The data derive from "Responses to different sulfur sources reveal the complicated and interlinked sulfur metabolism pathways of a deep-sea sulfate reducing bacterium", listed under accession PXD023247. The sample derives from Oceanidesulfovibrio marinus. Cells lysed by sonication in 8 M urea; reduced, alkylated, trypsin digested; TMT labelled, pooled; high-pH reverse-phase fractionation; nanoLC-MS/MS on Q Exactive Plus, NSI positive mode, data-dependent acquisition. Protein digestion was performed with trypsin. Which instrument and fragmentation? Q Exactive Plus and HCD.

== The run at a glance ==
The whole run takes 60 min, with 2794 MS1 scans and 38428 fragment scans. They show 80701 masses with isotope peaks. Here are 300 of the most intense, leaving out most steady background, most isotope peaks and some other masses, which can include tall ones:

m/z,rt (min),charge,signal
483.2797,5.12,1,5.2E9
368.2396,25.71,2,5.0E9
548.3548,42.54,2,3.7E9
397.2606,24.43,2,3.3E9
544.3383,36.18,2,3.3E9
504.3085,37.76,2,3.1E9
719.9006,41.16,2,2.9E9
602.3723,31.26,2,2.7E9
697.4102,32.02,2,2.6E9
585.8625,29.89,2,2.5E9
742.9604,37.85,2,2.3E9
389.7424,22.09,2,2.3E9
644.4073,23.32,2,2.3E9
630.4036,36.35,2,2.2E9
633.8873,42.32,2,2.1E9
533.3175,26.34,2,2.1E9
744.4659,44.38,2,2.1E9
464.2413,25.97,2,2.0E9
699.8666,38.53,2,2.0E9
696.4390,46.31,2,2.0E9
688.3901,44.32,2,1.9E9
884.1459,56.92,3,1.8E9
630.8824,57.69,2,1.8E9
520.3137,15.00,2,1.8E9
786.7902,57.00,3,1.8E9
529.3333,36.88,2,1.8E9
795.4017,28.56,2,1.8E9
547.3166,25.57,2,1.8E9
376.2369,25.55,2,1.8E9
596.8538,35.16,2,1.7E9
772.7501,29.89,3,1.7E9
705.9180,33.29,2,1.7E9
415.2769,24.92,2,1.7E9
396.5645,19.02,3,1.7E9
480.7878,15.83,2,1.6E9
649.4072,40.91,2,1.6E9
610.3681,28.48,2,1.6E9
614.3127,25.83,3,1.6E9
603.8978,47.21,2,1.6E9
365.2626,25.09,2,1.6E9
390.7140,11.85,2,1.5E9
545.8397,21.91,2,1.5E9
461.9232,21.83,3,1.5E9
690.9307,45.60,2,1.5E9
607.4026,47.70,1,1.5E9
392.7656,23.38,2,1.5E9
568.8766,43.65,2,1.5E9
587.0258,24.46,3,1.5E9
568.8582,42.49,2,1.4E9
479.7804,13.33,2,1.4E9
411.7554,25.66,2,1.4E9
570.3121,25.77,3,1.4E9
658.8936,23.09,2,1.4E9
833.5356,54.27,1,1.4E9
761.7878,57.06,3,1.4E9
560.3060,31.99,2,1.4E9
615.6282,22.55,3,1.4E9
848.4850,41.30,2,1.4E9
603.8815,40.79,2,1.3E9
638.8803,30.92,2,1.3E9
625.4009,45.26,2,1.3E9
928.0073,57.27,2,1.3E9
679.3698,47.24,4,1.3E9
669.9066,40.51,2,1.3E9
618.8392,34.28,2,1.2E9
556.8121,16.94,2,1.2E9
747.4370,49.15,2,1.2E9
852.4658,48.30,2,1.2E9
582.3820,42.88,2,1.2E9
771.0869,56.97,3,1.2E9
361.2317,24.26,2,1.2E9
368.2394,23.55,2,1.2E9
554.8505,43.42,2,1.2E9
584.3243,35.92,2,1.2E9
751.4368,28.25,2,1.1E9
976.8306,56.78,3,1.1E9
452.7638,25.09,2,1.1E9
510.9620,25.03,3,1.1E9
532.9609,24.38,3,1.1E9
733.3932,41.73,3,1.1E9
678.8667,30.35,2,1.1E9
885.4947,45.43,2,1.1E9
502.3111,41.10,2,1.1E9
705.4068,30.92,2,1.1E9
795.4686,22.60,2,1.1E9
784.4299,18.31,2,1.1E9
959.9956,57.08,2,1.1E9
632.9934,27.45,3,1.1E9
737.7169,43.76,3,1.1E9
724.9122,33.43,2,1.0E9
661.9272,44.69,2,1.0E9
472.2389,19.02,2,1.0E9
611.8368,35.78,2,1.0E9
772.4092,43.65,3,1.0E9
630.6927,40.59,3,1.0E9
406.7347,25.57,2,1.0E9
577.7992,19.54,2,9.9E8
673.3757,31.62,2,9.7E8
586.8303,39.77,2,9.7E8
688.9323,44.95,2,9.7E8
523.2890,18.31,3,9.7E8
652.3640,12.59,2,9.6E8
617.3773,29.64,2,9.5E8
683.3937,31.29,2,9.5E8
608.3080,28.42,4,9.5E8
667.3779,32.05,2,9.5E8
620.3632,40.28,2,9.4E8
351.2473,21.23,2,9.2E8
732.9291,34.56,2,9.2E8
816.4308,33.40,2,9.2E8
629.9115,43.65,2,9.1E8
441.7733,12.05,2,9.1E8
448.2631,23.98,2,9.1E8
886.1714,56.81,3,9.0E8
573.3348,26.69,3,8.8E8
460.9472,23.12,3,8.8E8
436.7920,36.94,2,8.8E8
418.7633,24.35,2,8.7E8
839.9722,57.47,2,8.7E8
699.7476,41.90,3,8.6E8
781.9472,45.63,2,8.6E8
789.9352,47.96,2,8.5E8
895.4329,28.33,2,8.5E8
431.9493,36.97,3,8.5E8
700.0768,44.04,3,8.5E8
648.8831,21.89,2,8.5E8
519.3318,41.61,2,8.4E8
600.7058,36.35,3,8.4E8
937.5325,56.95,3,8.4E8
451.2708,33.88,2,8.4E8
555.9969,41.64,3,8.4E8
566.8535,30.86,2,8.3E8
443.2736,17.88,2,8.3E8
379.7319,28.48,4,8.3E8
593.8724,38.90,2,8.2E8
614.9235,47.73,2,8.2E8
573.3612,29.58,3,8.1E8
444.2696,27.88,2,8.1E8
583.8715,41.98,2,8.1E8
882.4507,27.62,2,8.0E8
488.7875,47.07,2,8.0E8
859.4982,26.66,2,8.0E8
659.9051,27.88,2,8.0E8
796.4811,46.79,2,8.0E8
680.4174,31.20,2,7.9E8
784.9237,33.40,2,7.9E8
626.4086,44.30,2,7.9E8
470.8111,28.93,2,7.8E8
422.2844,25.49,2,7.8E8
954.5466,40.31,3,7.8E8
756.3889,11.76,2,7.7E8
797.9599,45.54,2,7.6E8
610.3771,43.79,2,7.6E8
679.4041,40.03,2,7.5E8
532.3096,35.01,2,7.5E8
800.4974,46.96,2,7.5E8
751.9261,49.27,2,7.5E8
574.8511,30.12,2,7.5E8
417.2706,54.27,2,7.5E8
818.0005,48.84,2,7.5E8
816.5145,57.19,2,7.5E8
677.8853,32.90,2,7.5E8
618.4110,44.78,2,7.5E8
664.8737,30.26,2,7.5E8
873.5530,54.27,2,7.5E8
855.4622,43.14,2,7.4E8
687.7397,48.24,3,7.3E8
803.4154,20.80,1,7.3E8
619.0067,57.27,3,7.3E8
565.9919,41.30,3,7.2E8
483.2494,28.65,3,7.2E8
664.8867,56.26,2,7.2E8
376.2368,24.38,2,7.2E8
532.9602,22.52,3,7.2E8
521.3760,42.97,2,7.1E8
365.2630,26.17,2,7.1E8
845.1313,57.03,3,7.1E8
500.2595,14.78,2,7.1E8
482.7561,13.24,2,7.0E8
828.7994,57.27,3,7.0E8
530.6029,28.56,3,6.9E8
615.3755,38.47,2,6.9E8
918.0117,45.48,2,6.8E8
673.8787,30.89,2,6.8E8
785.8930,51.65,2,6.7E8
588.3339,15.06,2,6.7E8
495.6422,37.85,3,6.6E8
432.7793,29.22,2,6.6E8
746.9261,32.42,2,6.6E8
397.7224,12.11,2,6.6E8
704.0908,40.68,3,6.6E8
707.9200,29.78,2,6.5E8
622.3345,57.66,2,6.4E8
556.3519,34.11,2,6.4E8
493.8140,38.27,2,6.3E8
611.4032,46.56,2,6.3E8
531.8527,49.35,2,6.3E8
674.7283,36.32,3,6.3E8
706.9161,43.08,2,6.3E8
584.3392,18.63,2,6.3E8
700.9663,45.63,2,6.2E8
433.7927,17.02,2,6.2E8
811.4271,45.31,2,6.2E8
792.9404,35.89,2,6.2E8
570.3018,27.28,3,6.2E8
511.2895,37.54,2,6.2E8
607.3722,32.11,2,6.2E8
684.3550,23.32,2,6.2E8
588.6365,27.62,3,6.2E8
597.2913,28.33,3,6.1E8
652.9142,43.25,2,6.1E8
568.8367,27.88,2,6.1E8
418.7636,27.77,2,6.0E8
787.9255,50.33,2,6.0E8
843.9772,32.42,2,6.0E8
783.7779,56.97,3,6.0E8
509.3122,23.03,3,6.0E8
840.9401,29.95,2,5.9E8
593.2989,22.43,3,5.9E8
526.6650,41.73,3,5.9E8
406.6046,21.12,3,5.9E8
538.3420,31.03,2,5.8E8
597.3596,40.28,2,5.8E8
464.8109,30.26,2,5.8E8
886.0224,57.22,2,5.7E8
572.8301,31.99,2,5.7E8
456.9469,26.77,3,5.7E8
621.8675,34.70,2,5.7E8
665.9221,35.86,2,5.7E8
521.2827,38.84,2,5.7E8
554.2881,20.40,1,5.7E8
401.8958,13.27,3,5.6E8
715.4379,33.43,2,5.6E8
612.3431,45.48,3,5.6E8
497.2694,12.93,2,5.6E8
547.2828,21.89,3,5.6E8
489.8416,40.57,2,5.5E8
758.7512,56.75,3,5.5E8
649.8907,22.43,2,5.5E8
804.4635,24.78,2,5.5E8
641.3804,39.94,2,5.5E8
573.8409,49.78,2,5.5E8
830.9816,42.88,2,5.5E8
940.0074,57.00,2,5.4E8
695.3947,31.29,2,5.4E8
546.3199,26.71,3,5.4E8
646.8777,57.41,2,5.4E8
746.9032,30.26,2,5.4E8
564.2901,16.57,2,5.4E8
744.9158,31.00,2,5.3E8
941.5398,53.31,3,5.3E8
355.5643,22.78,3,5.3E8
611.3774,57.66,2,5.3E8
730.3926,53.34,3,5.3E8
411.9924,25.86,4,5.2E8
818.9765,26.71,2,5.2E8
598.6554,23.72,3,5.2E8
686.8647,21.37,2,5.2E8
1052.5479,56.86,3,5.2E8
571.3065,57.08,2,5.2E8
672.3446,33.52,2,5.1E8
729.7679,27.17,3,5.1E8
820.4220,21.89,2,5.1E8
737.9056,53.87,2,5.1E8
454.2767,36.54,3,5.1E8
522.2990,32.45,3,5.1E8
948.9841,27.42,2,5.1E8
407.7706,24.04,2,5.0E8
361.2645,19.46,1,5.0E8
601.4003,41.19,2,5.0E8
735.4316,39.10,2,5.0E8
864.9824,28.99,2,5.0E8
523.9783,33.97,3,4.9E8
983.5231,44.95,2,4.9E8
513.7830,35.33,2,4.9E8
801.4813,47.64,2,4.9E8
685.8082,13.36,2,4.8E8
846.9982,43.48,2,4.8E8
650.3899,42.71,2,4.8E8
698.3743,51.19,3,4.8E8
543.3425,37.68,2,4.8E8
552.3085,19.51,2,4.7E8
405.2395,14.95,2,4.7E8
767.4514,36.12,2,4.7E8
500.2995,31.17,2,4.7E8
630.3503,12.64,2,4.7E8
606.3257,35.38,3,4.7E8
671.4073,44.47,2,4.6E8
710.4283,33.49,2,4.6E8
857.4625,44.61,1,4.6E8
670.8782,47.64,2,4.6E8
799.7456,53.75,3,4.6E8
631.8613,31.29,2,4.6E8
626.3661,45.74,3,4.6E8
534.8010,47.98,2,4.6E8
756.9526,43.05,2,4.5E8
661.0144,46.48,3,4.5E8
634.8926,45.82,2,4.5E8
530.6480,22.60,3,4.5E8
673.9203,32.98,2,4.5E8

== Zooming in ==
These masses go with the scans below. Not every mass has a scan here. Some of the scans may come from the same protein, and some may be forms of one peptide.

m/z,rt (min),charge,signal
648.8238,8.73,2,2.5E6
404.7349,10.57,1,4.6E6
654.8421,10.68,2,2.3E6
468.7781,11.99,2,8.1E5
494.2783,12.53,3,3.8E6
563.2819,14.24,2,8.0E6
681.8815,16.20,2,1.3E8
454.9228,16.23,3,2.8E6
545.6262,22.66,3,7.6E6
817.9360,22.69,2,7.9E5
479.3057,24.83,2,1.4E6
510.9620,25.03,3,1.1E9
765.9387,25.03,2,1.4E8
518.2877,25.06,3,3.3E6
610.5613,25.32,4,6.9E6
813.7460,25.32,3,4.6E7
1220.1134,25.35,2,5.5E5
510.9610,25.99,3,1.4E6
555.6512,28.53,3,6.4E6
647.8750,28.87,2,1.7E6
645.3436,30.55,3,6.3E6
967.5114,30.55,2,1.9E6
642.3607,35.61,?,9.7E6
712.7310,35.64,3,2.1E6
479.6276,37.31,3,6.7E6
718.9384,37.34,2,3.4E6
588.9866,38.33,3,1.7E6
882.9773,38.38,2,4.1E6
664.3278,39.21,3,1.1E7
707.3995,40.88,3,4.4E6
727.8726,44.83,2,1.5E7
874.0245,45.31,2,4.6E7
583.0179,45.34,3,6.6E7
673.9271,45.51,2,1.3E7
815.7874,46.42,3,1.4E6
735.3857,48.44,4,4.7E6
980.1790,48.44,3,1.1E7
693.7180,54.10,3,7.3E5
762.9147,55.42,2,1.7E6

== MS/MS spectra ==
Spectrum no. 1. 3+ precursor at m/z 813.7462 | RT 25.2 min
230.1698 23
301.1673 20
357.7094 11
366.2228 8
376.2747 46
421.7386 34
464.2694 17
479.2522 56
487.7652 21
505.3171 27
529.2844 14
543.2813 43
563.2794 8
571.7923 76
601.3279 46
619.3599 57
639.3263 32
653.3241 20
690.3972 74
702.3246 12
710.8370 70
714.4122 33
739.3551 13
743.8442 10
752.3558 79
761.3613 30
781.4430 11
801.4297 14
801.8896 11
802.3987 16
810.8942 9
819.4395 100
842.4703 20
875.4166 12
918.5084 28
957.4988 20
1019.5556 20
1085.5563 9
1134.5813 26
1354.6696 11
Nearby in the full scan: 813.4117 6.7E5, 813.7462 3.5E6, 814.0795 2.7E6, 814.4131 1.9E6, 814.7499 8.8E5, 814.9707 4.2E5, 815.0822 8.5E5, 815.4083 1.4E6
What each peak is:
230.17 → whole tag
301.17 → b3++
357.71 → b4++
376.27 → y1
421.74 → b5++
464.27 → b2
479.25 → b6++
505.32 → y2
543.28 → b7++
563.28 → b8-NH3++
571.79 → b8++
601.33 → b3
619.36 → y3
653.32 → b9++
690.40 → y4
702.32 → b10-NH3++
710.84 → b10++
714.41 → b4
752.36 → b11-H2O++
761.36 → b11++
801.43 → y5-H2O
801.89 → b12-H2O++
802.40 → b12-H2O++ isotope
810.89 → b12++
819.44 → y5
842.47 → b5
875.42 → b13++
918.51 → y6
957.50 → b6
1019.56 → y7
1085.56 → b7
1134.58 → y8
1354.67 → y10
Call: [+229.1629]-AYHLQDQGYDTVEANEK[+229.1629] [99%]
Protein: Riboflavin biosynthesis protein RibBA (ribBA, A0A6M4X8P4)

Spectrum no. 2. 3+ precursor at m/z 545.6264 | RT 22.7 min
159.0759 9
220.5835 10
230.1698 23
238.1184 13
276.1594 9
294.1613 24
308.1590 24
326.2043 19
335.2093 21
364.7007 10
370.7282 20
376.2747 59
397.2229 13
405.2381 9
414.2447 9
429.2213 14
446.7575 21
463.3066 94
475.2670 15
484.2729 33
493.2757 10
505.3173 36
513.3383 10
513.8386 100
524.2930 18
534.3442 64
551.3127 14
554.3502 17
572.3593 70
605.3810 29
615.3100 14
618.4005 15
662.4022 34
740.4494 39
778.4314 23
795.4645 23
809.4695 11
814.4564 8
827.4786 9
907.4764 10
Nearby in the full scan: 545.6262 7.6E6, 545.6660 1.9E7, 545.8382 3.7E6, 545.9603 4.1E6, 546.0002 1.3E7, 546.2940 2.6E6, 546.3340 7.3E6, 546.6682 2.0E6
What each peak is:
230.17 → whole tag
308.16 → b3++
364.70 → b4++
376.27 → y1
429.22 → b5++
505.32 → y2
524.29 → prec-CH4SO+++
551.31 → b3-CH4SO
615.31 → b3
618.40 → y3
778.43 → y4
907.48 → y5
Call: [+229.1629]-M[+15.9949]THLEC[+57.0215]LEK[+229.1629] [99%]
Protein: Uncharacterized protein (DQK91_08250, A0A6P1ZKW6)

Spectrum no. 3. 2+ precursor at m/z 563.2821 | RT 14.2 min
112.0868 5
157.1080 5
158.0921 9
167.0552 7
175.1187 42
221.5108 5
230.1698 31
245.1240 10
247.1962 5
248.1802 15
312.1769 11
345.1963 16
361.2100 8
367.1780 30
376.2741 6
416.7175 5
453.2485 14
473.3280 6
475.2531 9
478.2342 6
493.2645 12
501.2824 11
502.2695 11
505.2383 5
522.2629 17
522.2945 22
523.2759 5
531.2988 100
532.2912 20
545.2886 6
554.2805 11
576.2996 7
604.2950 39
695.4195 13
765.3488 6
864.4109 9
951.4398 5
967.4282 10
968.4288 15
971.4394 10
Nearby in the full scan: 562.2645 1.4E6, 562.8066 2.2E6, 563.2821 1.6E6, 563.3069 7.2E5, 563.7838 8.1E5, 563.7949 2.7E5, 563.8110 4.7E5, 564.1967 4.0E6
What each peak is:
112.09 → imm(R-NH3)
157.11 → y1-H2O
158.09 → y1-NH3
175.12 → y1
230.17 → whole tag
245.12 → y2-NH3
361.21 → b1
475.25 → b2
505.24 → y4-NH3
522.26 → y4
554.28 → prec-H2O++
576.30 → a3
604.30 → b3
765.35 → y6
864.41 → b5
951.44 → b6
Call: [+229.1629]-MNEPYSR [99%]
Protein: Uncharacterized protein (E8L03_08115, A0ABX6NE65)

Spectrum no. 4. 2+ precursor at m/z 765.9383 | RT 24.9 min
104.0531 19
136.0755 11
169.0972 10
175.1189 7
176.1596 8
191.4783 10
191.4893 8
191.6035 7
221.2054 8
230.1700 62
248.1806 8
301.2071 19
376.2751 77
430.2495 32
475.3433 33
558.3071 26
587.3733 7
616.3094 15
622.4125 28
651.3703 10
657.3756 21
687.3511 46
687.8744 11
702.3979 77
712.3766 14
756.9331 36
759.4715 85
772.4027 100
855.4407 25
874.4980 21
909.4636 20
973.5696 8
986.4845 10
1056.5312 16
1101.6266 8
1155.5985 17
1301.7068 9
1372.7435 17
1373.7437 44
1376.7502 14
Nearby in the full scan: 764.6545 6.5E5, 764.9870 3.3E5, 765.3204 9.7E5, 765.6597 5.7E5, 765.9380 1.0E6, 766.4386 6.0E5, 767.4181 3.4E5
What each peak is:
230.17 → whole tag
301.21 → b1
376.28 → y1
430.25 → b2
475.34 → y2
558.31 → b3
622.41 → y3
657.38 → b4
756.93 → prec-H2O++
759.47 → y4
772.40 → b5
874.50 → y5
909.46 → b6
973.57 → y6
1056.53 → b7
1101.63 → y7
1155.60 → b8
Call: [+229.1629]-AEQVDHFVK[+229.1629] [99%]
Protein: DUF883 domain-containing protein (E8L03_04145, A0ABX6NC45)

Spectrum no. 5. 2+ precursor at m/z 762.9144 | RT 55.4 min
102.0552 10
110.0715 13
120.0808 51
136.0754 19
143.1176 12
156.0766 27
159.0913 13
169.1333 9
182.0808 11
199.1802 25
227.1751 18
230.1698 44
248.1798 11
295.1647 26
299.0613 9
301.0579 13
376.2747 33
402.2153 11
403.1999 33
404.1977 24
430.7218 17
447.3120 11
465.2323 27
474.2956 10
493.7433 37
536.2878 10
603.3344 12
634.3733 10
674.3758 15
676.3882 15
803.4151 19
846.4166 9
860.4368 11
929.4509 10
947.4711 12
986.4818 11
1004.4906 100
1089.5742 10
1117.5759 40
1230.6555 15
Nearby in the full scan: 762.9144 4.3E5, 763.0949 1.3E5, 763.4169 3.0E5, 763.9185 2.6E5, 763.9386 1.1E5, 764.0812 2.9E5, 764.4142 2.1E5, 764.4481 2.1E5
What each peak is:
102.06 → imm(E)
136.08 → imm(Y)
182.08 → y1
230.17 → whole tag
295.16 → y2
474.30 → b2
603.33 → b3
674.38 → b4
803.42 → b5
860.44 → b6
929.45 → b7-H2O
947.47 → b7
986.48 → b8-H2O
1004.49 → b8
1089.57 → a9
1117.58 → b9
1230.66 → b10
Call: [+229.1629]-MIEAEGSGILLY [99%]
Protein: Riboflavin biosynthesis protein RibBA (ribBA, A0A6M4X8P4)

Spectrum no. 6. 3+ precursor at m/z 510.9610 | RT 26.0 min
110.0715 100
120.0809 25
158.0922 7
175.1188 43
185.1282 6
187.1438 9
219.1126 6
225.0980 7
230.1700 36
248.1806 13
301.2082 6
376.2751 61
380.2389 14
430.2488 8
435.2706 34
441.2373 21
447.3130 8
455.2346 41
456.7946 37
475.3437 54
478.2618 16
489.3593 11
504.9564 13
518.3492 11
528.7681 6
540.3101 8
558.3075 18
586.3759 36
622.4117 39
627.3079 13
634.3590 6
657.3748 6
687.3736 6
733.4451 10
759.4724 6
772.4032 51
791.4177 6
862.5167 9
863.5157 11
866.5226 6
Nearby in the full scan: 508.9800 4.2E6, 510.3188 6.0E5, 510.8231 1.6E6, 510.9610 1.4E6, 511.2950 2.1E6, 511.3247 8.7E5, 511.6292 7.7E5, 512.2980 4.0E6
Same neutral mass as scan 4, at another charge. Shared peaks include scan 4's b2, b3, b4, b5, y1, y2, y3 and y4.
What each peak is:
110.07 → imm(H)
120.08 → imm(F)
230.17 → whole tag
301.21 → b1
376.28 → y1
380.24 → y4++
430.25 → b2
455.23 → b6++
475.34 → y2
504.96 → prec-H2O+++
528.77 → b7++
558.31 → b3
622.41 → y3
657.37 → b4
759.47 → y4
772.40 → b5
Call: [+229.1629]-AEQVDHFVK[+229.1629] [99%]
Protein: DUF883 domain-containing protein (E8L03_04145, A0ABX6NC45)

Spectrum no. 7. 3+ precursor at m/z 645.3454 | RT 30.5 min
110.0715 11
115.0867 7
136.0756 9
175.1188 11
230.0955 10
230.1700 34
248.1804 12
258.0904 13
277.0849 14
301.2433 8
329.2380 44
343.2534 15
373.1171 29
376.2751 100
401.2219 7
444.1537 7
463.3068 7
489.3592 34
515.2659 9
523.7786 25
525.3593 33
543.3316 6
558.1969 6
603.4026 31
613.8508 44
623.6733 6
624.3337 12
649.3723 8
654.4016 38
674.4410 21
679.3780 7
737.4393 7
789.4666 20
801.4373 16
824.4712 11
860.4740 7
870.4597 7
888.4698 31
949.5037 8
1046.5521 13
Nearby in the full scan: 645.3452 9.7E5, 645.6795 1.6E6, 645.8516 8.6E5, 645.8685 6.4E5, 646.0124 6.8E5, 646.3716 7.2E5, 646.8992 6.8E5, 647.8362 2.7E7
What each peak is:
230.10 → PC[+57.0215]-CO internal
230.17 → whole tag
258.09 → PC[+57.0215] internal
277.08 → EM[+15.9949] internal
301.24 → a1
329.24 → b1
373.12 → PC[+57.0215]D internal
376.28 → y1
444.15 → PC[+57.0215]DA internal
489.36 → y2
515.27 → y7-NH3++
523.78 → y7++
525.36 → b3
558.20 → PC[+57.0215]DAN internal
603.40 → y3
654.40 → b4
674.44 → y4
737.44 → b5-CH4SO
789.47 → y5
801.44 → b5
824.47 → b6-CH4SO
860.47 → a6
870.46 → b6-H2O
888.47 → b6
949.50 → y6
1046.55 → y7
Call: [+229.1629]-VPVEM[+15.9949]SPC[+57.0215]DANIK[+229.1629] [99%]
Protein: Riboflavin biosynthesis protein RibBA (ribBA, A0A6M4X8P4)

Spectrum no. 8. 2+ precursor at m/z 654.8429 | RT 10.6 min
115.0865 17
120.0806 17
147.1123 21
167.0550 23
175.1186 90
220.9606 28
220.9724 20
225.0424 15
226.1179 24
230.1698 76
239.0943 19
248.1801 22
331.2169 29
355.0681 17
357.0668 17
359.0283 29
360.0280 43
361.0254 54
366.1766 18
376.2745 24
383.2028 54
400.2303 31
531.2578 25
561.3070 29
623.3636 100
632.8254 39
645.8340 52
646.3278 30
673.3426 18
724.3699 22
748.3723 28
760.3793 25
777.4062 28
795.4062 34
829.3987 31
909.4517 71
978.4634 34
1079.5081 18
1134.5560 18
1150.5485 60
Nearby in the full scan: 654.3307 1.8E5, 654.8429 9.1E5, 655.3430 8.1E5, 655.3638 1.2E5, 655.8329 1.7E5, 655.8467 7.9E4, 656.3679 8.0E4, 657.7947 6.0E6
What each peak is:
175.12 → y1
226.12 → PQ internal
230.17 → whole tag
331.22 → b1
366.18 → y6-NH3++
383.20 → y3-NH3
400.23 → y3
561.31 → b3
645.83 → prec-H2O++
646.33 → prec-NH3++
724.37 → b4
748.37 → y6
795.41 → b5
909.45 → b6
978.46 → y8
1134.56 → b8
Call: [+229.1629]-TTEYANPQR [99%]
Protein: Tryptophan--tRNA ligase (trpS, A0A6P1ZBC1)

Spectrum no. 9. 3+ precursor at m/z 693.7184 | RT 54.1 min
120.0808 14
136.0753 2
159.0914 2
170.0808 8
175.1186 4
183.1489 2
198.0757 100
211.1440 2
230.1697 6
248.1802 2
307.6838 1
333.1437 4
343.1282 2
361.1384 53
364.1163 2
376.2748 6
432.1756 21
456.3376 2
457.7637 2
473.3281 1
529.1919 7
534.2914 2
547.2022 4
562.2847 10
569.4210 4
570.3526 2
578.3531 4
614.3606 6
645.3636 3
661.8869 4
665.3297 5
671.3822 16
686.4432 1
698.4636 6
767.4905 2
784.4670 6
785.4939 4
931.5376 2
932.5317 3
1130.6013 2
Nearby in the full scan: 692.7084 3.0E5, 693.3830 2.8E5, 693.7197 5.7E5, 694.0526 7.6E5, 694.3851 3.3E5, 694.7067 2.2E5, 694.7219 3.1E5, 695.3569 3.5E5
What each peak is:
120.08 → imm(F)
175.12 → y1
230.17 → whole tag
307.68 → y5++
364.12 → ESM[+15.9949] internal
456.34 → b2
569.42 → b3
614.36 → y5
671.38 → y6
698.46 → b4
767.49 → b5-H2O
784.47 → y7
785.49 → b5
931.54 → y8
932.53 → b6
1130.60 → b8-H2O
Call: [+229.1629]-LLLESM[+15.9949]ESFLGPIQTR [99%]
Protein: Tryptophan--tRNA ligase (trpS, A0A6P1ZBC1)

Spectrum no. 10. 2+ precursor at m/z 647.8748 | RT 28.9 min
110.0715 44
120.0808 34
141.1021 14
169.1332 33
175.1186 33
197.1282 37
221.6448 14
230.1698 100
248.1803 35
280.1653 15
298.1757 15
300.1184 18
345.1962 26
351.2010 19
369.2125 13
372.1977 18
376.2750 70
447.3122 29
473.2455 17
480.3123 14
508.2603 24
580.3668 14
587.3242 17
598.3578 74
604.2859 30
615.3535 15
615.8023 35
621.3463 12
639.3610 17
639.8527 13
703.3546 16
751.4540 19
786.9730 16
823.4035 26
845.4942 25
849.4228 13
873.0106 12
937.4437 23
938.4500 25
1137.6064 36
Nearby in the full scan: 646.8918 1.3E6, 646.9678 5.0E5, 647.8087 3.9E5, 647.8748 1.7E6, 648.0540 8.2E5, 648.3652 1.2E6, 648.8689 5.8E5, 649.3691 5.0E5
What each peak is:
120.08 → imm(F)
230.17 → whole tag
345.20 → b1
376.28 → y1
580.37 → y3
587.32 → b3
639.36 → prec-NH3++
Call: [+229.1629]-DIEQGFK[+229.1629] [90%]
Protein: V/A-type H+-transporting ATPase subunit E (E8L03_09905, A0ABX6NF81)

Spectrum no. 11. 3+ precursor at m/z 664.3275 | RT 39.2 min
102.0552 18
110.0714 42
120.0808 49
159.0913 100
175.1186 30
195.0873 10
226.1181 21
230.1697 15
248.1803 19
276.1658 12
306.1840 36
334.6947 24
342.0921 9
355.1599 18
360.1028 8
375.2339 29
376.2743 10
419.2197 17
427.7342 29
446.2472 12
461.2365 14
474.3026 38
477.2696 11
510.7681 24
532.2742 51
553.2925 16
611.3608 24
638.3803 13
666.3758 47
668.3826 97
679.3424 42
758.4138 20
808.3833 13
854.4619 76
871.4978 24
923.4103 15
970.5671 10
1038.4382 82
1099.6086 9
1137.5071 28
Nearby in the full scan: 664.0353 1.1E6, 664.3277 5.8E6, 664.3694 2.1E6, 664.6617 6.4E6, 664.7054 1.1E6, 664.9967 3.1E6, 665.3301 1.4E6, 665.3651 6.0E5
What each peak is:
102.06 → imm(E)
110.07 → imm(H)
120.08 → imm(F)
159.09 → imm(W)
175.12 → y1
195.09 → GH internal
230.17 → whole tag
276.17 → y2
306.18 → y5++
334.69 → y6++
342.09 → EDD-H2O internal
360.10 → EDD internal
375.23 → y3
419.22 → y7-NH3++
427.73 → y7++
461.24 → b2
474.30 → y4
477.27 → y8++
532.27 → b3
611.36 → y5
668.38 → y6
679.34 → b4
808.38 → b5
854.46 → y7
923.41 → b6
1038.44 → b7
1137.51 → b8
Call: [+229.1629]-AC[+57.0215]AFEDDVWGHVVTR [99%]
Protein: Glycoside hydrolase family 15 protein (DQK91_05160, A0A6P1ZP94)

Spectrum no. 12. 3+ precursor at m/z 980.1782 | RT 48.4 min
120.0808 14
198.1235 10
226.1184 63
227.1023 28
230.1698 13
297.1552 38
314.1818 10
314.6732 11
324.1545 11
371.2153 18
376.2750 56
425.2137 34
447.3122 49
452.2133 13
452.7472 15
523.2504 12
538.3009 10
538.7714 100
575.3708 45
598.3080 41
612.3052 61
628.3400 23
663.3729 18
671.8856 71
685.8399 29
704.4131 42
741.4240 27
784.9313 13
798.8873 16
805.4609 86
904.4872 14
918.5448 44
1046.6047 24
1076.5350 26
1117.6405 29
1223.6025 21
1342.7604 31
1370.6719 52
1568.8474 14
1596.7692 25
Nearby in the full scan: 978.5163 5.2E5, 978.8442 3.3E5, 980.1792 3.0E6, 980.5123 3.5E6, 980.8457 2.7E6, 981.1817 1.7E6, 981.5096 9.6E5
What each peak is:
120.08 → imm(F)
198.12 → PQ-CO internal
226.12 → PQ internal
227.10 → PE internal
230.17 → whole tag
297.16 → PQA internal
314.67 → b3++
324.15 → PEP internal
371.22 → b4++
376.28 → y1
425.21 → PQAQ internal
447.31 → y2
452.21 → PEPQ internal
452.75 → b5++
523.25 → PEPQA internal
538.30 → PQAQL internal
538.77 → b7++
575.37 → y3
612.31 → b8++
628.34 → b3
663.37 → y10-NH3++
671.89 → y10++
685.84 → b9++
704.41 → y4
741.42 → b4
784.93 → y12++
798.89 → b11++
805.46 → y5
904.49 → b5
918.54 → y6
1046.60 → y7
1076.54 → b7
1117.64 → y8
1223.60 → b8
1342.76 → y10
1370.67 → b9
1568.85 → y12
1596.77 → b11
Call: [+229.1629]-FNHLYGDFFPEPQAQLTEQAK[+229.1629] [99%]
Protein: Tryptophan--tRNA ligase (trpS, A0A6P1ZBC1)

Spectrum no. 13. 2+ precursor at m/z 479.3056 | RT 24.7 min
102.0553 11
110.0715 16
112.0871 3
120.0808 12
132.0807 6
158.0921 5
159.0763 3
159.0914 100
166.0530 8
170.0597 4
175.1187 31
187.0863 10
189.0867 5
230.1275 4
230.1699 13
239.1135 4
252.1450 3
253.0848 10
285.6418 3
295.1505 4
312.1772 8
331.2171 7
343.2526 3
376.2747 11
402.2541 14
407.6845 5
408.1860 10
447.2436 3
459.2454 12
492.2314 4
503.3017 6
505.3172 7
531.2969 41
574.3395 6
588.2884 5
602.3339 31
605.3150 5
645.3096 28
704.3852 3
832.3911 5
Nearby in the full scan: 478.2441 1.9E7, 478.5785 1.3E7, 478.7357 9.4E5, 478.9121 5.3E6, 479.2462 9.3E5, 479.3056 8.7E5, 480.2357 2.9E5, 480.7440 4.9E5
What each peak is:
112.09 → imm(R-NH3)
158.09 → y1-NH3
175.12 → y1
230.17 → whole tag
343.25 → b1
Call: [+229.1629]-LGNIVGR [30%]; [+229.1629]-LLAGAAGR [20%]
Protein: Phenylacetate--CoA ligase (DQK91_10110, A0A6P1ZHX6), if the peptide is right
Further peaks fit a co-eluting peptide: [+229.1629]-TAEAWGEFHR (3+), giving y2 312.18, b2 402.25, y3 459.25, b3 531.30, y4 588.29, b4 602.33, y5 645.31

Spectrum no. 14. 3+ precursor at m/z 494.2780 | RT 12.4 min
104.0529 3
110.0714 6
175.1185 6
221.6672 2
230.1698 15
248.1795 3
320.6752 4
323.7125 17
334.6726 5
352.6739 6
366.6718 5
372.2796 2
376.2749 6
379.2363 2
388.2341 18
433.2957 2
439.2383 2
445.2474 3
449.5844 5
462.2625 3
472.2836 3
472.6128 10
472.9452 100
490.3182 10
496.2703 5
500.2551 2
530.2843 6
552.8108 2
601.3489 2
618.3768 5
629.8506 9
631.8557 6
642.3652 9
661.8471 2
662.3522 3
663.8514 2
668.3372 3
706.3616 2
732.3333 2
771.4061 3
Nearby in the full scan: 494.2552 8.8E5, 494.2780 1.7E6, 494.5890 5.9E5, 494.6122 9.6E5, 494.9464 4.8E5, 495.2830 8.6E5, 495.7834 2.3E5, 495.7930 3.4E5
What each peak is:
104.05 → imm(M)
230.17 → whole tag
323.71 → y3++
376.27 → y1
388.23 → y4++
472.95 → prec-CH4SO+++
496.27 → y6++
552.81 → y7++
642.37 → b4-CH4SO
706.36 → b4
771.41 → b5-CH4SO
Call: [+229.1629]-M[+15.9949]LTDENRK[+229.1629] [70%]
Protein: Tryptophan--tRNA ligase (trpS, A0A6P1ZBC1), if the peptide is right

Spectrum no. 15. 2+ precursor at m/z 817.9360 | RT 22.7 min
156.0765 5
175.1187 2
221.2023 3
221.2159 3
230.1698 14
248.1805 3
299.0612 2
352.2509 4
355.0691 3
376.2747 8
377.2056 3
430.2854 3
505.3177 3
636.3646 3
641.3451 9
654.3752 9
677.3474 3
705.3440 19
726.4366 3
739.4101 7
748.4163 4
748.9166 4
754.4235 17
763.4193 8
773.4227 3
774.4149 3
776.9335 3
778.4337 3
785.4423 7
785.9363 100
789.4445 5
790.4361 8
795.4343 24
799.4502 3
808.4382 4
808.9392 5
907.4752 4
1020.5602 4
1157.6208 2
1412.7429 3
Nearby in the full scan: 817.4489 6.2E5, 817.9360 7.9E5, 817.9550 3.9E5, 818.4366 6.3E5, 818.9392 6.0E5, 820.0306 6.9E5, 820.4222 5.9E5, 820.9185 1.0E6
The same neutral mass as scan 2, in a different charge state and at about the same time. The peaks in common include that scan's y1, y2, y4 and y5.
What each peak is:
230.17 → whole tag
376.27 → y1
377.21 → b1
505.32 → y2
778.43 → y4
785.94 → prec-CH4SO++
907.48 → y5
1020.56 → y6
1157.62 → y7
Call: [+229.1629]-M[+15.9949]THLEC[+57.0215]LEK[+229.1629] [90%]
Protein: Uncharacterized protein (DQK91_08250, A0A6P1ZKW6)

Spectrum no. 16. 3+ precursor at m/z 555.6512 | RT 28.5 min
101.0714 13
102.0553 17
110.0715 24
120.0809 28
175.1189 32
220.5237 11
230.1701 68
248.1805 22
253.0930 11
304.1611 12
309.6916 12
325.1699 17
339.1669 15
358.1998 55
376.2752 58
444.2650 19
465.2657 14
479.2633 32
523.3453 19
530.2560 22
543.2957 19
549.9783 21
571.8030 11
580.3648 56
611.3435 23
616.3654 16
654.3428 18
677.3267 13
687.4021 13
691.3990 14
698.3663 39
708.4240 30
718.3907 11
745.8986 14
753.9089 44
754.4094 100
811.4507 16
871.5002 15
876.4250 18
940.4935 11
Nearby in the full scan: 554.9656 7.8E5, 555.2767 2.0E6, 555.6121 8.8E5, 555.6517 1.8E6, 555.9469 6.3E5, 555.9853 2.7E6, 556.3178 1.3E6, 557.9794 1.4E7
What each peak is:
101.07 → imm(Q)
102.06 → imm(E)
120.08 → imm(F)
230.17 → whole tag
358.20 → b4++
376.28 → y1
444.27 → b2
479.26 → b6++
523.35 → y2
543.30 → b7++
549.98 → prec-NH3+++
571.80 → b8++
580.36 → y3
611.34 → y8++
691.40 → y4-NH3
698.37 → b4-NH3
708.42 → y4
811.45 → b5-NH3
940.49 → b6-NH3
Call: [+229.1629]-VDRDIEQGFK[+229.1629] [99%]
Protein: V/A-type H+-transporting ATPase subunit E (E8L03_09905, A0ABX6NF81)

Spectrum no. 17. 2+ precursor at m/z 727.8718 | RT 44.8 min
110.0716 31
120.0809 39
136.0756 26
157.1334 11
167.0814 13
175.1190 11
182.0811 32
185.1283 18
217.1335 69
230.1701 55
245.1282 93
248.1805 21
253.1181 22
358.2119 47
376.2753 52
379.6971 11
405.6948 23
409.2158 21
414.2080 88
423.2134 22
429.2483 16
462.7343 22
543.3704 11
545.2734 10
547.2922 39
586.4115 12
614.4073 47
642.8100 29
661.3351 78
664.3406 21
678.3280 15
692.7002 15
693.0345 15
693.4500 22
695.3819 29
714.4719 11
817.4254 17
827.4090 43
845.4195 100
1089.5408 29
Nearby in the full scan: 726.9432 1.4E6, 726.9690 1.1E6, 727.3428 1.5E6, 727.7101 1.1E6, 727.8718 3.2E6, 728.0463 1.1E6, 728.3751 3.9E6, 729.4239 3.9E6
What each peak is:
120.08 → imm(F)
136.08 → imm(Y)
182.08 → y1
230.17 → whole tag
253.12 → y2
358.21 → PFL internal
429.25 → PFLA internal
547.29 → b3
661.34 → b4
817.43 → a6
827.41 → b6-H2O
845.42 → b6
1089.54 → b8
Call: [+229.1629]-TTDNPSPFLAY [99%]
Protein: 4Fe-4S dicluster domain-containing protein (E8L03_11885, A0ABX6NG82)

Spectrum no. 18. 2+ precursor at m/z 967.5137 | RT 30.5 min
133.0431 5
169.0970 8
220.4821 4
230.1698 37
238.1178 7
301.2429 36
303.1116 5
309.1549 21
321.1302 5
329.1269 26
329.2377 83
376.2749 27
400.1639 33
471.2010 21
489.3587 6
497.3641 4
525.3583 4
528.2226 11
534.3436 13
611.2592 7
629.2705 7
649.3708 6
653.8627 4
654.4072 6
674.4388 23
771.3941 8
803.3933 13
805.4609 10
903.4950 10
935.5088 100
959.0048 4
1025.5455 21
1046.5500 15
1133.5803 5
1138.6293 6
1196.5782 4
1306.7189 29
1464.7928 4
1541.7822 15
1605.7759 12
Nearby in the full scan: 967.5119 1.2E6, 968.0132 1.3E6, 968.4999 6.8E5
The same neutral mass as scan 7, at another charge and at about the same time. The peaks in common include scan 7's b1, b3, b4, y1, y2, y4 and y7.
What each peak is:
133.04 → imm(C(cam))
230.17 → whole tag
301.24 → a1
329.24 → b1
376.27 → y1
489.36 → y2
497.36 → a3
525.36 → b3
654.41 → b4
674.44 → y4
771.39 → y12-CH4SO++
803.39 → y12++
935.51 → prec-CH4SO++
1046.55 → y7
1133.58 → y8
1196.58 → b9-CH4SO
1541.78 → y12-CH4SO
1605.78 → y12
Call: [+229.1629]-VPVEM[+15.9949]SPC[+57.0215]DANIK[+229.1629] [99%]
Protein: Riboflavin biosynthesis protein RibBA (ribBA, A0A6M4X8P4)

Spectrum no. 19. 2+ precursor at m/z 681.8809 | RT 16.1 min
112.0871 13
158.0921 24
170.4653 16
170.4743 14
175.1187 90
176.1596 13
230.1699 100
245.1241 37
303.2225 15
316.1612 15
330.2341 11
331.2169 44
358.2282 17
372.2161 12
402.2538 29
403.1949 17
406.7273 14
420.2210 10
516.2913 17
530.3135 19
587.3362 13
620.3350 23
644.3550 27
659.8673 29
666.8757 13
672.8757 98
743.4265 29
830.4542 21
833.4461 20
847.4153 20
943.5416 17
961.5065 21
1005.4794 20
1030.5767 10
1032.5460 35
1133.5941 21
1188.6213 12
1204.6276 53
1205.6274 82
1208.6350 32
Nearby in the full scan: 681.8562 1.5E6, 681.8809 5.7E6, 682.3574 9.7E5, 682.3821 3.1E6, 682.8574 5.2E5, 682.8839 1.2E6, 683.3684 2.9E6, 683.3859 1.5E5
What each peak is:
112.09 → imm(R-NH3)
158.09 → y1-NH3
175.12 → y1
230.17 → whole tag
245.12 → y2-NH3
303.22 → a1
316.16 → y3-NH3
331.22 → b1
402.25 → b2
403.19 → y4-NH3
420.22 → y4
530.31 → b3
620.34 → y6
644.36 → b4
672.88 → prec-H2O++
743.43 → b5
830.45 → b6
833.45 → y8
943.54 → b7
961.51 → y9
1030.58 → b8
1032.55 → y10
Call: [+229.1629]-TAQNVSLSASR [99%]
Protein: 4Fe-4S dicluster domain-containing protein (E8L03_11885, A0ABX6NG82)

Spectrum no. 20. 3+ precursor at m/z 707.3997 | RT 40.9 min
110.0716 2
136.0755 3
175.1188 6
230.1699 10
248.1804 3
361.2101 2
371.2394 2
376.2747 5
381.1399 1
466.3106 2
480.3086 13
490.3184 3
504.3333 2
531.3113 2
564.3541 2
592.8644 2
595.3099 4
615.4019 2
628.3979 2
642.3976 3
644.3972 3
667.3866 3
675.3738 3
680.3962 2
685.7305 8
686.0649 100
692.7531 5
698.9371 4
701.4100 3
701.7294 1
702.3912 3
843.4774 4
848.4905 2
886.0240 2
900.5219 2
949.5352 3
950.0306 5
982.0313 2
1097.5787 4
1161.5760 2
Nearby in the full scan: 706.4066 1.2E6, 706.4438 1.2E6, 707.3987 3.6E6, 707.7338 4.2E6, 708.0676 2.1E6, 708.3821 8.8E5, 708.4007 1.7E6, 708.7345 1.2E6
What each peak is:
175.12 → y1
230.17 → whole tag
361.21 → b1
371.24 → y3-CH4SO
480.31 → b5++
564.35 → b7++
592.86 → b8++
642.40 → b9++
686.06 → prec-CH4SO+++
698.94 → b10++
843.48 → b12++
1097.58 → y10-CH4SO
1161.58 → y10
Call: [+229.1629]-MAGLK[+229.1629]PAGVIC[+57.0215]EIM[+15.9949]R [99%]
Protein: Riboflavin biosynthesis protein RibBA (ribBA, A0A6M4X8P4)

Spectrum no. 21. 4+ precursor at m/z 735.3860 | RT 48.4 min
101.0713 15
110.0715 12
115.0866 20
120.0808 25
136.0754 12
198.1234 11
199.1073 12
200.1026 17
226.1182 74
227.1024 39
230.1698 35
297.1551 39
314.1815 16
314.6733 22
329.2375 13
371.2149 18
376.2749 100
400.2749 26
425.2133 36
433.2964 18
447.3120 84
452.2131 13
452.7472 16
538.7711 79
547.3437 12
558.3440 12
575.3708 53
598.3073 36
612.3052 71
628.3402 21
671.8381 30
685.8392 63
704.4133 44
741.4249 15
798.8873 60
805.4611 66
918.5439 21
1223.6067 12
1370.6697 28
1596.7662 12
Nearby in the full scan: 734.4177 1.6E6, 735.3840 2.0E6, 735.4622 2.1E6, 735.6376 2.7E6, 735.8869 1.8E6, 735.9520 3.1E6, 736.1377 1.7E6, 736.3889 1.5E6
Same neutral mass as scan 12, at another charge and at about the same time. The peaks in common include scan 12's b11, b11++, y1, y2, y3, y4, y5 and y6.
What each peak is:
101.07 → imm(Q)
110.07 → imm(H)
120.08 → imm(F)
136.08 → imm(Y)
198.12 → PQ-CO internal
199.11 → PE-CO internal
200.10 → QA internal
226.12 → PQ internal
227.10 → PE internal
230.17 → whole tag
297.16 → PQA internal
314.67 → b3++
371.21 → b4++
376.27 → y1
425.21 → PQAQ internal
447.31 → y2
452.21 → PEPQ internal
452.75 → b5++
538.77 → b7++
558.34 → y3-NH3
575.37 → y3
612.31 → b8++
628.34 → b3
685.84 → b9++
704.41 → y4
741.42 → b4
798.89 → b11++
805.46 → y5
918.54 → y6
1223.61 → b8
1370.67 → b9
1596.77 → b11
Call: [+229.1629]-FNHLYGDFFPEPQAQLTEQAK[+229.1629] [99%]
Protein: Tryptophan--tRNA ligase (trpS, A0A6P1ZBC1)

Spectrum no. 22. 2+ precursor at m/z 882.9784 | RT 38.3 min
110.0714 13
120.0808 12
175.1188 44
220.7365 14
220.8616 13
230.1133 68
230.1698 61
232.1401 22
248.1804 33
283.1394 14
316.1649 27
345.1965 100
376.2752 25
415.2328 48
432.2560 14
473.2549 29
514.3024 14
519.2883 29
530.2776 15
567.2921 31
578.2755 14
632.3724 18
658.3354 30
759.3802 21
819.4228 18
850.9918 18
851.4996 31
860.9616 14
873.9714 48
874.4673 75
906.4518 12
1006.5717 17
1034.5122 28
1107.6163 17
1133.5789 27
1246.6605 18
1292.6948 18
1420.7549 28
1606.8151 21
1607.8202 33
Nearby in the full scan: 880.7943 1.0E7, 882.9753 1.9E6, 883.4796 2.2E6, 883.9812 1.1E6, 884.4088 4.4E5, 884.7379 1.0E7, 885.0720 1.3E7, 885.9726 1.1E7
What each peak is:
120.08 → imm(F)
175.12 → y1
230.11 → QT internal
230.17 → whole tag
232.14 → y2
345.20 → b1
415.23 → y4-NH3
432.26 → y4
473.25 → b2
519.29 → y5
530.28 → b3
632.37 → y6
658.34 → b4
759.38 → b5
873.97 → prec-H2O++
874.47 → prec-NH3++
906.45 → b6
1006.57 → y9
1034.51 → b7
1107.62 → y10
1133.58 → b8
1246.66 → b9
1292.69 → y12
Call: [+229.1629]-DQGQTFQVISSIGR [99%]
Protein: Ancillary SecYEG translocon subunit (DQK91_13370, A0A6P1ZG37)

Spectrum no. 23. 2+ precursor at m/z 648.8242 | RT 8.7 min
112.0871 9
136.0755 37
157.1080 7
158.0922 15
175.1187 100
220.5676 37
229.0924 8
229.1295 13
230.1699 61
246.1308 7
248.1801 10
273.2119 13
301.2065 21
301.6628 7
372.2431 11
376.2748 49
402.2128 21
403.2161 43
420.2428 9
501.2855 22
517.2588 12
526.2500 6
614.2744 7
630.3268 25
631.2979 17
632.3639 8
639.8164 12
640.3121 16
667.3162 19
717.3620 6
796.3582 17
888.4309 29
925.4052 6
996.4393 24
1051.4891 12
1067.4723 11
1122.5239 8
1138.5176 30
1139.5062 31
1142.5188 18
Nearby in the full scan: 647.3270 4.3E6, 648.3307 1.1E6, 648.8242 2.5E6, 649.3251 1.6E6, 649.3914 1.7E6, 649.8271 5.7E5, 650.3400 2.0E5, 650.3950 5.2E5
What each peak is:
112.09 → imm(R-NH3)
136.08 → imm(Y)
157.11 → y1-H2O
158.09 → y1-NH3
175.12 → y1
229.13 → y2-NH3
230.17 → whole tag
273.21 → a1
301.21 → b1
372.24 → b2
501.29 → b3
630.33 → b4
639.82 → prec-H2O++
640.31 → prec-NH3++
667.32 → y6
717.36 → b5
796.36 → y7
888.43 → b7
925.41 → y8
996.44 → y9
1051.49 → b8
1122.52 → b9
Call: [+229.1629]-AAEESGNYAR [99%]
Protein: Ancillary SecYEG translocon subunit (DQK91_13370, A0A6P1ZG37)

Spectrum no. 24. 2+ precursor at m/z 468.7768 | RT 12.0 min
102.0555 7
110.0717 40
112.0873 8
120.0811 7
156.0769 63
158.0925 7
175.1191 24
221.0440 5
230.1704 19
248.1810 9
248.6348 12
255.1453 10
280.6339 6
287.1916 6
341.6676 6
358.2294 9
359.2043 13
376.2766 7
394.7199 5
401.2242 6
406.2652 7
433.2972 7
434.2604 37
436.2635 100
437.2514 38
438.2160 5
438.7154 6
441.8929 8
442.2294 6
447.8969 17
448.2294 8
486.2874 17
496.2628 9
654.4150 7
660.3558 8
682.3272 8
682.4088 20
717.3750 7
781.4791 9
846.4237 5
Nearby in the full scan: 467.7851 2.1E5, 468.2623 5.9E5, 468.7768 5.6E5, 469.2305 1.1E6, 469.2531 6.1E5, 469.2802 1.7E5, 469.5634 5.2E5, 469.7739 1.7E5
What each peak is:
110.07 → imm(H)
156.08 → y1
230.17 → whole tag
255.15 → y2
358.23 → b1
486.29 → b3
654.42 → a5
682.41 → b5
781.48 → b6
Call: [+229.1629]-QGAPVVH [95%]
Protein: 4Fe-4S dicluster domain-containing protein (E8L03_11885, A0ABX6NG82)

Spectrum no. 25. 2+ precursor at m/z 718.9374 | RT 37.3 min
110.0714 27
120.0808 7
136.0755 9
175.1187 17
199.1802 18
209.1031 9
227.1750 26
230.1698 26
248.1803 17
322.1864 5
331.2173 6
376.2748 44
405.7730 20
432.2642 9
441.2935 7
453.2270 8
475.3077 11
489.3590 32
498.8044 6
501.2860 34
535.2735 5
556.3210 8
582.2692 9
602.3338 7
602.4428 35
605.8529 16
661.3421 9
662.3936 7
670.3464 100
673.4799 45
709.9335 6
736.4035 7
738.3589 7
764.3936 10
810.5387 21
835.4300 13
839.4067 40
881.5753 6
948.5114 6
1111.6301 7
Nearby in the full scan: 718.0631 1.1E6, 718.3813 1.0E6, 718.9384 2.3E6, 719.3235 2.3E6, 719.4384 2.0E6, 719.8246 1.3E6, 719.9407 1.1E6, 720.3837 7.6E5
What each peak is:
110.07 → imm(H)
199.18 → a2
209.10 → AH internal
227.18 → b2
230.17 → whole tag
322.19 → HAL internal
376.27 → y1
405.77 → y5++
441.29 → y6++
489.36 → y2
498.80 → y7++
556.32 → y8++
602.44 → y3
605.85 → y9++
662.39 → y10++
673.48 → y4
709.93 → prec-H2O++
764.39 → b7
810.54 → y5
835.43 → b8
881.58 → y6
948.51 → b9
1111.63 → y8
Call: LLVDDAHALLK[+229.1629] [99%]
Protein: DUF883 domain-containing protein (E8L03_04145, A0ABX6NC45)

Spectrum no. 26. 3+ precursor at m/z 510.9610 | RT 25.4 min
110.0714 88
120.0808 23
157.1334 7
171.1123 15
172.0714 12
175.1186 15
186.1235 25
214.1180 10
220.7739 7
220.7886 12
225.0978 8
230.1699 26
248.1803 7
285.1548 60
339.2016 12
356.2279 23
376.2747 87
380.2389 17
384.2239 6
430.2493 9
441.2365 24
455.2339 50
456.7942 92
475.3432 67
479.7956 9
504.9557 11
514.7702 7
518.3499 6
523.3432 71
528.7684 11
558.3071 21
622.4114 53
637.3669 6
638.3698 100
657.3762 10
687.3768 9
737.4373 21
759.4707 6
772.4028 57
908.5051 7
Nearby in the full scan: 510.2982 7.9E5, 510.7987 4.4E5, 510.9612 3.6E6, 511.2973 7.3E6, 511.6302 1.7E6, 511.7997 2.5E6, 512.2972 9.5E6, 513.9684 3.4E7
The same precursor as scan 6. The peaks in common include scan 6's b5, b6++, b7++, y1, y2, y3, y4 and y4++.
What each peak is:
110.07 → imm(H)
120.08 → imm(F)
230.17 → whole tag
376.27 → y1
380.24 → y4++
430.25 → b2
455.23 → b6++
475.34 → y2
504.96 → prec-H2O+++
528.77 → b7++
558.31 → b3
622.41 → y3
657.38 → b4
759.47 → y4
772.40 → b5
Call: [+229.1629]-AEQVDHFVK[+229.1629] [99%]
Protein: DUF883 domain-containing protein (E8L03_04145, A0ABX6NC45)

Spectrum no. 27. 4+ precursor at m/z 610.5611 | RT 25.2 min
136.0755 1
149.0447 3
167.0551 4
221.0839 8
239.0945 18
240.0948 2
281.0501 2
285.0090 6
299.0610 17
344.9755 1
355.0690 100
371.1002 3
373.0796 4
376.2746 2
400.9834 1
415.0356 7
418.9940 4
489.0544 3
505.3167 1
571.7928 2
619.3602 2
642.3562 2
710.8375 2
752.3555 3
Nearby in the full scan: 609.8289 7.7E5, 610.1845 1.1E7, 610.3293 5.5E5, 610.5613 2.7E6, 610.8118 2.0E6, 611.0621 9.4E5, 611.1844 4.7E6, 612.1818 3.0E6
Same neutral mass as scan 1, at another charge and at about the same time. The peaks in common include that scan's b8++, b10++, y1, y2 and y3.
What each peak is:
136.08 → imm(Y)
376.27 → y1
505.32 → y2
571.79 → b8++
619.36 → y3
710.84 → b10++
752.36 → b11-H2O++
Call: [+229.1629]-AYHLQDQGYDTVEANEK[+229.1629] [90%]
Protein: Riboflavin biosynthesis protein RibBA (ribBA, A0A6M4X8P4)

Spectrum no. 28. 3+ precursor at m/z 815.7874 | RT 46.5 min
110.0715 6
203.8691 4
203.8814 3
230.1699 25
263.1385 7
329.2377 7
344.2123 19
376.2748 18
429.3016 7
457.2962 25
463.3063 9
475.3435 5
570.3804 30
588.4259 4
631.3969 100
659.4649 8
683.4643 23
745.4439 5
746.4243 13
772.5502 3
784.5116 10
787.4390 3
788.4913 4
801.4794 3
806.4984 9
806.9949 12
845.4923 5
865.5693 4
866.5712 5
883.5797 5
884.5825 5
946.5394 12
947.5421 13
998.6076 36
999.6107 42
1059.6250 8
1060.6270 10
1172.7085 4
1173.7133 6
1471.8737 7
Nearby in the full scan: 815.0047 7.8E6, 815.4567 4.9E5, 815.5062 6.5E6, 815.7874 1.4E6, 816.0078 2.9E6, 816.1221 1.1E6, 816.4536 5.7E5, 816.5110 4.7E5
What each peak is:
110.07 → imm(H)
230.17 → whole tag
376.27 → y1
475.34 → y2
588.43 → y3
659.46 → y4
772.55 → y5
Call: [+229.1629]-AIAFDSEIDN[+0.9840]QTHLAIVK[+229.1629] at M+1 [55%]; [+229.1629]-AIAFDSEIDNQ[+0.9840]THLAIVK[+229.1629] at M+1 [15%]
Protein: Riboflavin biosynthesis protein RibBA (ribBA, A0A6M4X8P4), if the peptide is right

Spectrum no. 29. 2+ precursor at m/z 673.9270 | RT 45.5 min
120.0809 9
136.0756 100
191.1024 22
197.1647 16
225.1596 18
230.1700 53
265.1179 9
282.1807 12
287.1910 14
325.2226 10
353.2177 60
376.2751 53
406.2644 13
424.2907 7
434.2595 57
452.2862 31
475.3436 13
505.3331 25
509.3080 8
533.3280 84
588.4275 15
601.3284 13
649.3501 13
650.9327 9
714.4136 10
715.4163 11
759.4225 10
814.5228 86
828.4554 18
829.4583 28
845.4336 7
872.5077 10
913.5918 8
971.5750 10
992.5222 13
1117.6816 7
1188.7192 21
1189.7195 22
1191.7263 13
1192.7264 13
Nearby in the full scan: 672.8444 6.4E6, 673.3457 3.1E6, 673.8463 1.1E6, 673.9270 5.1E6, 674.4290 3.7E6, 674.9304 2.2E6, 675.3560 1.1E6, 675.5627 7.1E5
What each peak is:
120.08 → imm(F)
230.17 → whole tag
287.19 → b1
376.28 → y1
406.26 → a2
434.26 → b2
475.34 → y2
505.33 → a3
533.33 → b3
588.43 → y3
759.42 → b5
814.52 → y5
872.51 → b6
913.59 → y6
971.58 → b7
Call: [+229.1629]-GFVPELVK[+229.1629] [99%]
Protein: Tryptophan--tRNA ligase (trpS, A0A6P1ZBC1)

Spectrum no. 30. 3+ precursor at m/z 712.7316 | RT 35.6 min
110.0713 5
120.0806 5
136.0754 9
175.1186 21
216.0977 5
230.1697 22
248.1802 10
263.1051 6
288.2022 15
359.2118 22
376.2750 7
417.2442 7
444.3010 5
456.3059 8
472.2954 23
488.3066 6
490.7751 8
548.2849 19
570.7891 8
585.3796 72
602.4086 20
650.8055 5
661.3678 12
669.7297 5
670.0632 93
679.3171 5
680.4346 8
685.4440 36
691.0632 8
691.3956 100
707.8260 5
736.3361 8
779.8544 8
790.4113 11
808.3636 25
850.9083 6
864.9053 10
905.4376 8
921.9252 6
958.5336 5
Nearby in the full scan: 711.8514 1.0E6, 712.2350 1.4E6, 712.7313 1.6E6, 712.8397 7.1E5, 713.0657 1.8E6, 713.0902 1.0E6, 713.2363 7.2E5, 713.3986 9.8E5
What each peak is:
175.12 → y1
230.17 → whole tag
488.31 → b5++
691.40 → prec-CH4SO+++
Call: [+229.1629]-M[+15.9949]AGLK[+229.1629]PAGVIC[+57.0215]EIM[+15.9949]R [60%]
Protein: Riboflavin biosynthesis protein RibBA (ribBA, A0A6M4X8P4), if the peptide is right

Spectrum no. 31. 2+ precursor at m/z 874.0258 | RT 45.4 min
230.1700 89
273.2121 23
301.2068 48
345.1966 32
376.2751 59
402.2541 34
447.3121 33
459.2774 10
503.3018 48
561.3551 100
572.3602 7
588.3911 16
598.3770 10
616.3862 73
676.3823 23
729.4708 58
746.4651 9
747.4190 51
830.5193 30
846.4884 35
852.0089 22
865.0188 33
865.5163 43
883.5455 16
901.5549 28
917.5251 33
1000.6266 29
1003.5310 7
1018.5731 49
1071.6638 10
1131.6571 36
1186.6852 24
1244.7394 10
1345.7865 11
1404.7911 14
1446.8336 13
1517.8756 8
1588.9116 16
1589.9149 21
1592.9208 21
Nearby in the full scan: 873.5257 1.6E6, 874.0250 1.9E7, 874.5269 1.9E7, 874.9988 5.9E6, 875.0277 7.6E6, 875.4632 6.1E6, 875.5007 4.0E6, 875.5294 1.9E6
What each peak is:
230.17 → whole tag
273.21 → a1
301.21 → b1
376.28 → y1
402.25 → b2
447.31 → y2
503.30 → b3
561.36 → y3
588.39 → a4
598.38 → b4-H2O
616.39 → b4
676.38 → y4
729.47 → b5
747.42 → y5
830.52 → b6
846.49 → y6
865.02 → prec-H2O++
865.52 → prec-H2O++ isotope
883.55 → b7-H2O
901.55 → b7
917.53 → y7
1000.63 → b8
1018.57 → y8
1071.66 → b9
1131.66 → y9
1186.69 → b10
1244.74 → y10
1345.79 → y11
1446.83 → y12
Call: [+229.1629]-ATTILTAVADNAK[+229.1629] [99%]
Protein: Riboflavin biosynthesis protein RibBA (ribBA, A0A6M4X8P4)

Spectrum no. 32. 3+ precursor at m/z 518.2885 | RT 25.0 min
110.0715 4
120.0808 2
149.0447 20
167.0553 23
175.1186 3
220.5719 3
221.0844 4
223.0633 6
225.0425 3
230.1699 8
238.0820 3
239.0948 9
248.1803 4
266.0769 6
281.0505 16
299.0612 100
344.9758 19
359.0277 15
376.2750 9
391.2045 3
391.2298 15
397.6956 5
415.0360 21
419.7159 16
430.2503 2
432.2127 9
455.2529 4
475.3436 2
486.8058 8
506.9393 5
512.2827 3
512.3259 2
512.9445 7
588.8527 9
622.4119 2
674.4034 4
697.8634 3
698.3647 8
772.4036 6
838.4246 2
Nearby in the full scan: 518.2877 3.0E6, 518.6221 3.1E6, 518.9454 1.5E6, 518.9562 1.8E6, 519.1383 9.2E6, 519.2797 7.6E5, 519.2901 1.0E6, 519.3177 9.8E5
What each peak is: no assignments
Call: no peptide assigned

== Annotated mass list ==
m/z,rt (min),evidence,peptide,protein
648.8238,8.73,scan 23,[+229.1629]-AAEESGNYAR,Ancillary SecYEG translocon subunit (A0A6P1ZG37)
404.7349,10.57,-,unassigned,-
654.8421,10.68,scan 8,[+229.1629]-TTEYANPQR,trpS
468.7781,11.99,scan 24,[+229.1629]-QGAPVVH,4Fe-4S dicluster domain-containing protein (A0ABX6NG82)
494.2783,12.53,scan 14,[+229.1629]-M[+15.9949]LTDENRK[+229.1629] (uncertain),"trpS, if the peptide is right"
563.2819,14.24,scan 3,[+229.1629]-MNEPYSR,Uncharacterized protein (A0ABX6NE65)
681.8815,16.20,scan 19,[+229.1629]-TAQNVSLSASR,4Fe-4S dicluster domain-containing protein (A0ABX6NG82)
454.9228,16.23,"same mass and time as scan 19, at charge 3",[+229.1629]-TAQNVSLSASR,4Fe-4S dicluster domain-containing protein (A0ABX6NG82)
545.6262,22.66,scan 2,[+229.1629]-M[+15.9949]THLEC[+57.0215]LEK[+229.1629],Uncharacterized protein (A0A6P1ZKW6)
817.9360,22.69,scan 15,[+229.1629]-M[+15.9949]THLEC[+57.0215]LEK[+229.1629],Uncharacterized protein (A0A6P1ZKW6)
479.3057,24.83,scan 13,[+229.1629]-LGNIVGR (only a guess),"Phenylacetate--CoA ligase (A0A6P1ZHX6), if the peptide is right"
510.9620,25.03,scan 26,[+229.1629]-AEQVDHFVK[+229.1629],DUF883 domain-containing protein (A0ABX6NC45)
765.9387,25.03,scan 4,[+229.1629]-AEQVDHFVK[+229.1629],DUF883 domain-containing protein (A0ABX6NC45)
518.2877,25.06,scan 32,unassigned,-
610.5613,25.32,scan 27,[+229.1629]-AYHLQDQGYDTVEANEK[+229.1629],ribBA
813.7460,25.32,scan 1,[+229.1629]-AYHLQDQGYDTVEANEK[+229.1629],ribBA
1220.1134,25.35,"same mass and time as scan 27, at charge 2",[+229.1629]-AYHLQDQGYDTVEANEK[+229.1629],ribBA
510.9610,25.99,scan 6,[+229.1629]-AEQVDHFVK[+229.1629],DUF883 domain-containing protein (A0ABX6NC45)
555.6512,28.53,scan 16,[+229.1629]-VDRDIEQGFK[+229.1629],V/A-type H+-transporting ATPase subunit E (A0ABX6NF81)
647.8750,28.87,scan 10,[+229.1629]-DIEQGFK[+229.1629],V/A-type H+-transporting ATPase subunit E (A0ABX6NF81)
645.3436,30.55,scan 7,[+229.1629]-VPVEM[+15.9949]SPC[+57.0215]DANIK[+229.1629],ribBA
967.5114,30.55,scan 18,[+229.1629]-VPVEM[+15.9949]SPC[+57.0215]DANIK[+229.1629],ribBA
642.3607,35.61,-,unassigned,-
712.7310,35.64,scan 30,[+229.1629]-M[+15.9949]AGLK[+229.1629]PAGVIC[+57.0215]EIM[+15.9949]R (uncertain),"ribBA, if the peptide is right"
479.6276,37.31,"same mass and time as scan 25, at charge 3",LLVDDAHALLK[+229.1629],DUF883 domain-containing protein (A0ABX6NC45)
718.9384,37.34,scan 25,LLVDDAHALLK[+229.1629],DUF883 domain-containing protein (A0ABX6NC45)
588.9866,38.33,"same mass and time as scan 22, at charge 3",[+229.1629]-DQGQTFQVISSIGR,Ancillary SecYEG translocon subunit (A0A6P1ZG37)
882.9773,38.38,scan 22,[+229.1629]-DQGQTFQVISSIGR,Ancillary SecYEG translocon subunit (A0A6P1ZG37)
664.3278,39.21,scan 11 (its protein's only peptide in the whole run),[+229.1629]-AC[+57.0215]AFEDDVWGHVVTR,Glycoside hydrolase family 15 protein (A0A6P1ZP94) (rests on one peptide)
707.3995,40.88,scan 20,[+229.1629]-MAGLK[+229.1629]PAGVIC[+57.0215]EIM[+15.9949]R,ribBA
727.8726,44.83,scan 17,[+229.1629]-TTDNPSPFLAY,4Fe-4S dicluster domain-containing protein (A0ABX6NG82)
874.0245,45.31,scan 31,[+229.1629]-ATTILTAVADNAK[+229.1629],ribBA
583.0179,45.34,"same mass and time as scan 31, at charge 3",[+229.1629]-ATTILTAVADNAK[+229.1629],ribBA
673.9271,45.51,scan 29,[+229.1629]-GFVPELVK[+229.1629],trpS
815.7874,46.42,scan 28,[+229.1629]-AIAFDSEIDN[+0.9840]QTHLAIVK[+229.1629] at M+1 (uncertain),"ribBA, if the peptide is right"
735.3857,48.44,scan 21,[+229.1629]-FNHLYGDFFPEPQAQLTEQAK[+229.1629],trpS
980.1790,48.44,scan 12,[+229.1629]-FNHLYGDFFPEPQAQLTEQAK[+229.1629],trpS
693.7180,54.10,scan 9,[+229.1629]-LLLESM[+15.9949]ESFLGPIQTR,trpS
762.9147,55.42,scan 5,[+229.1629]-MIEAEGSGILLY,ribBA

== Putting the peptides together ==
- Scans 1, 5, 7, 18, 20, 27 and 31: 5 peptides of Riboflavin biosynthesis protein RibBA (ribBA, A0A6M4X8P4). These scans cover residues 105-117, 153-167, 281-292, 308-324 and 373-385 of its 413 residues. Scans 28 and 30 may belong here too.
- Scans 4, 6, 25 and 26: 2 peptides of DUF883 domain-containing protein (E8L03_04145, A0ABX6NC45). These scans cover residues 47-57 and 96-104 of its 128 residues.
- Scans 8, 9, 12, 21 and 29: 4 peptides of Tryptophan--tRNA ligase (trpS, A0A6P1ZBC1). These scans cover residues 50-58, 61-68, 169-189 and 275-290 of its 330 residues. Scan 14 may belong here too.
- Scans 10 and 16: 2 peptides of V/A-type H+-transporting ATPase subunit E (E8L03_09905, A0ABX6NF81). These scans cover residues 156-165 of its 214 residues.
- Scans 17, 19 and 24: 3 peptides of 4Fe-4S dicluster domain-containing protein (E8L03_11885, A0ABX6NG82). These scans cover residues 262-272, 607-617 and 628-634 of its 778 residues.
- Scans 22 and 23: 2 peptides of Ancillary SecYEG translocon subunit (DQK91_13370, A0A6P1ZG37). These scans cover residues 142-155 and 194-203 of its 238 residues.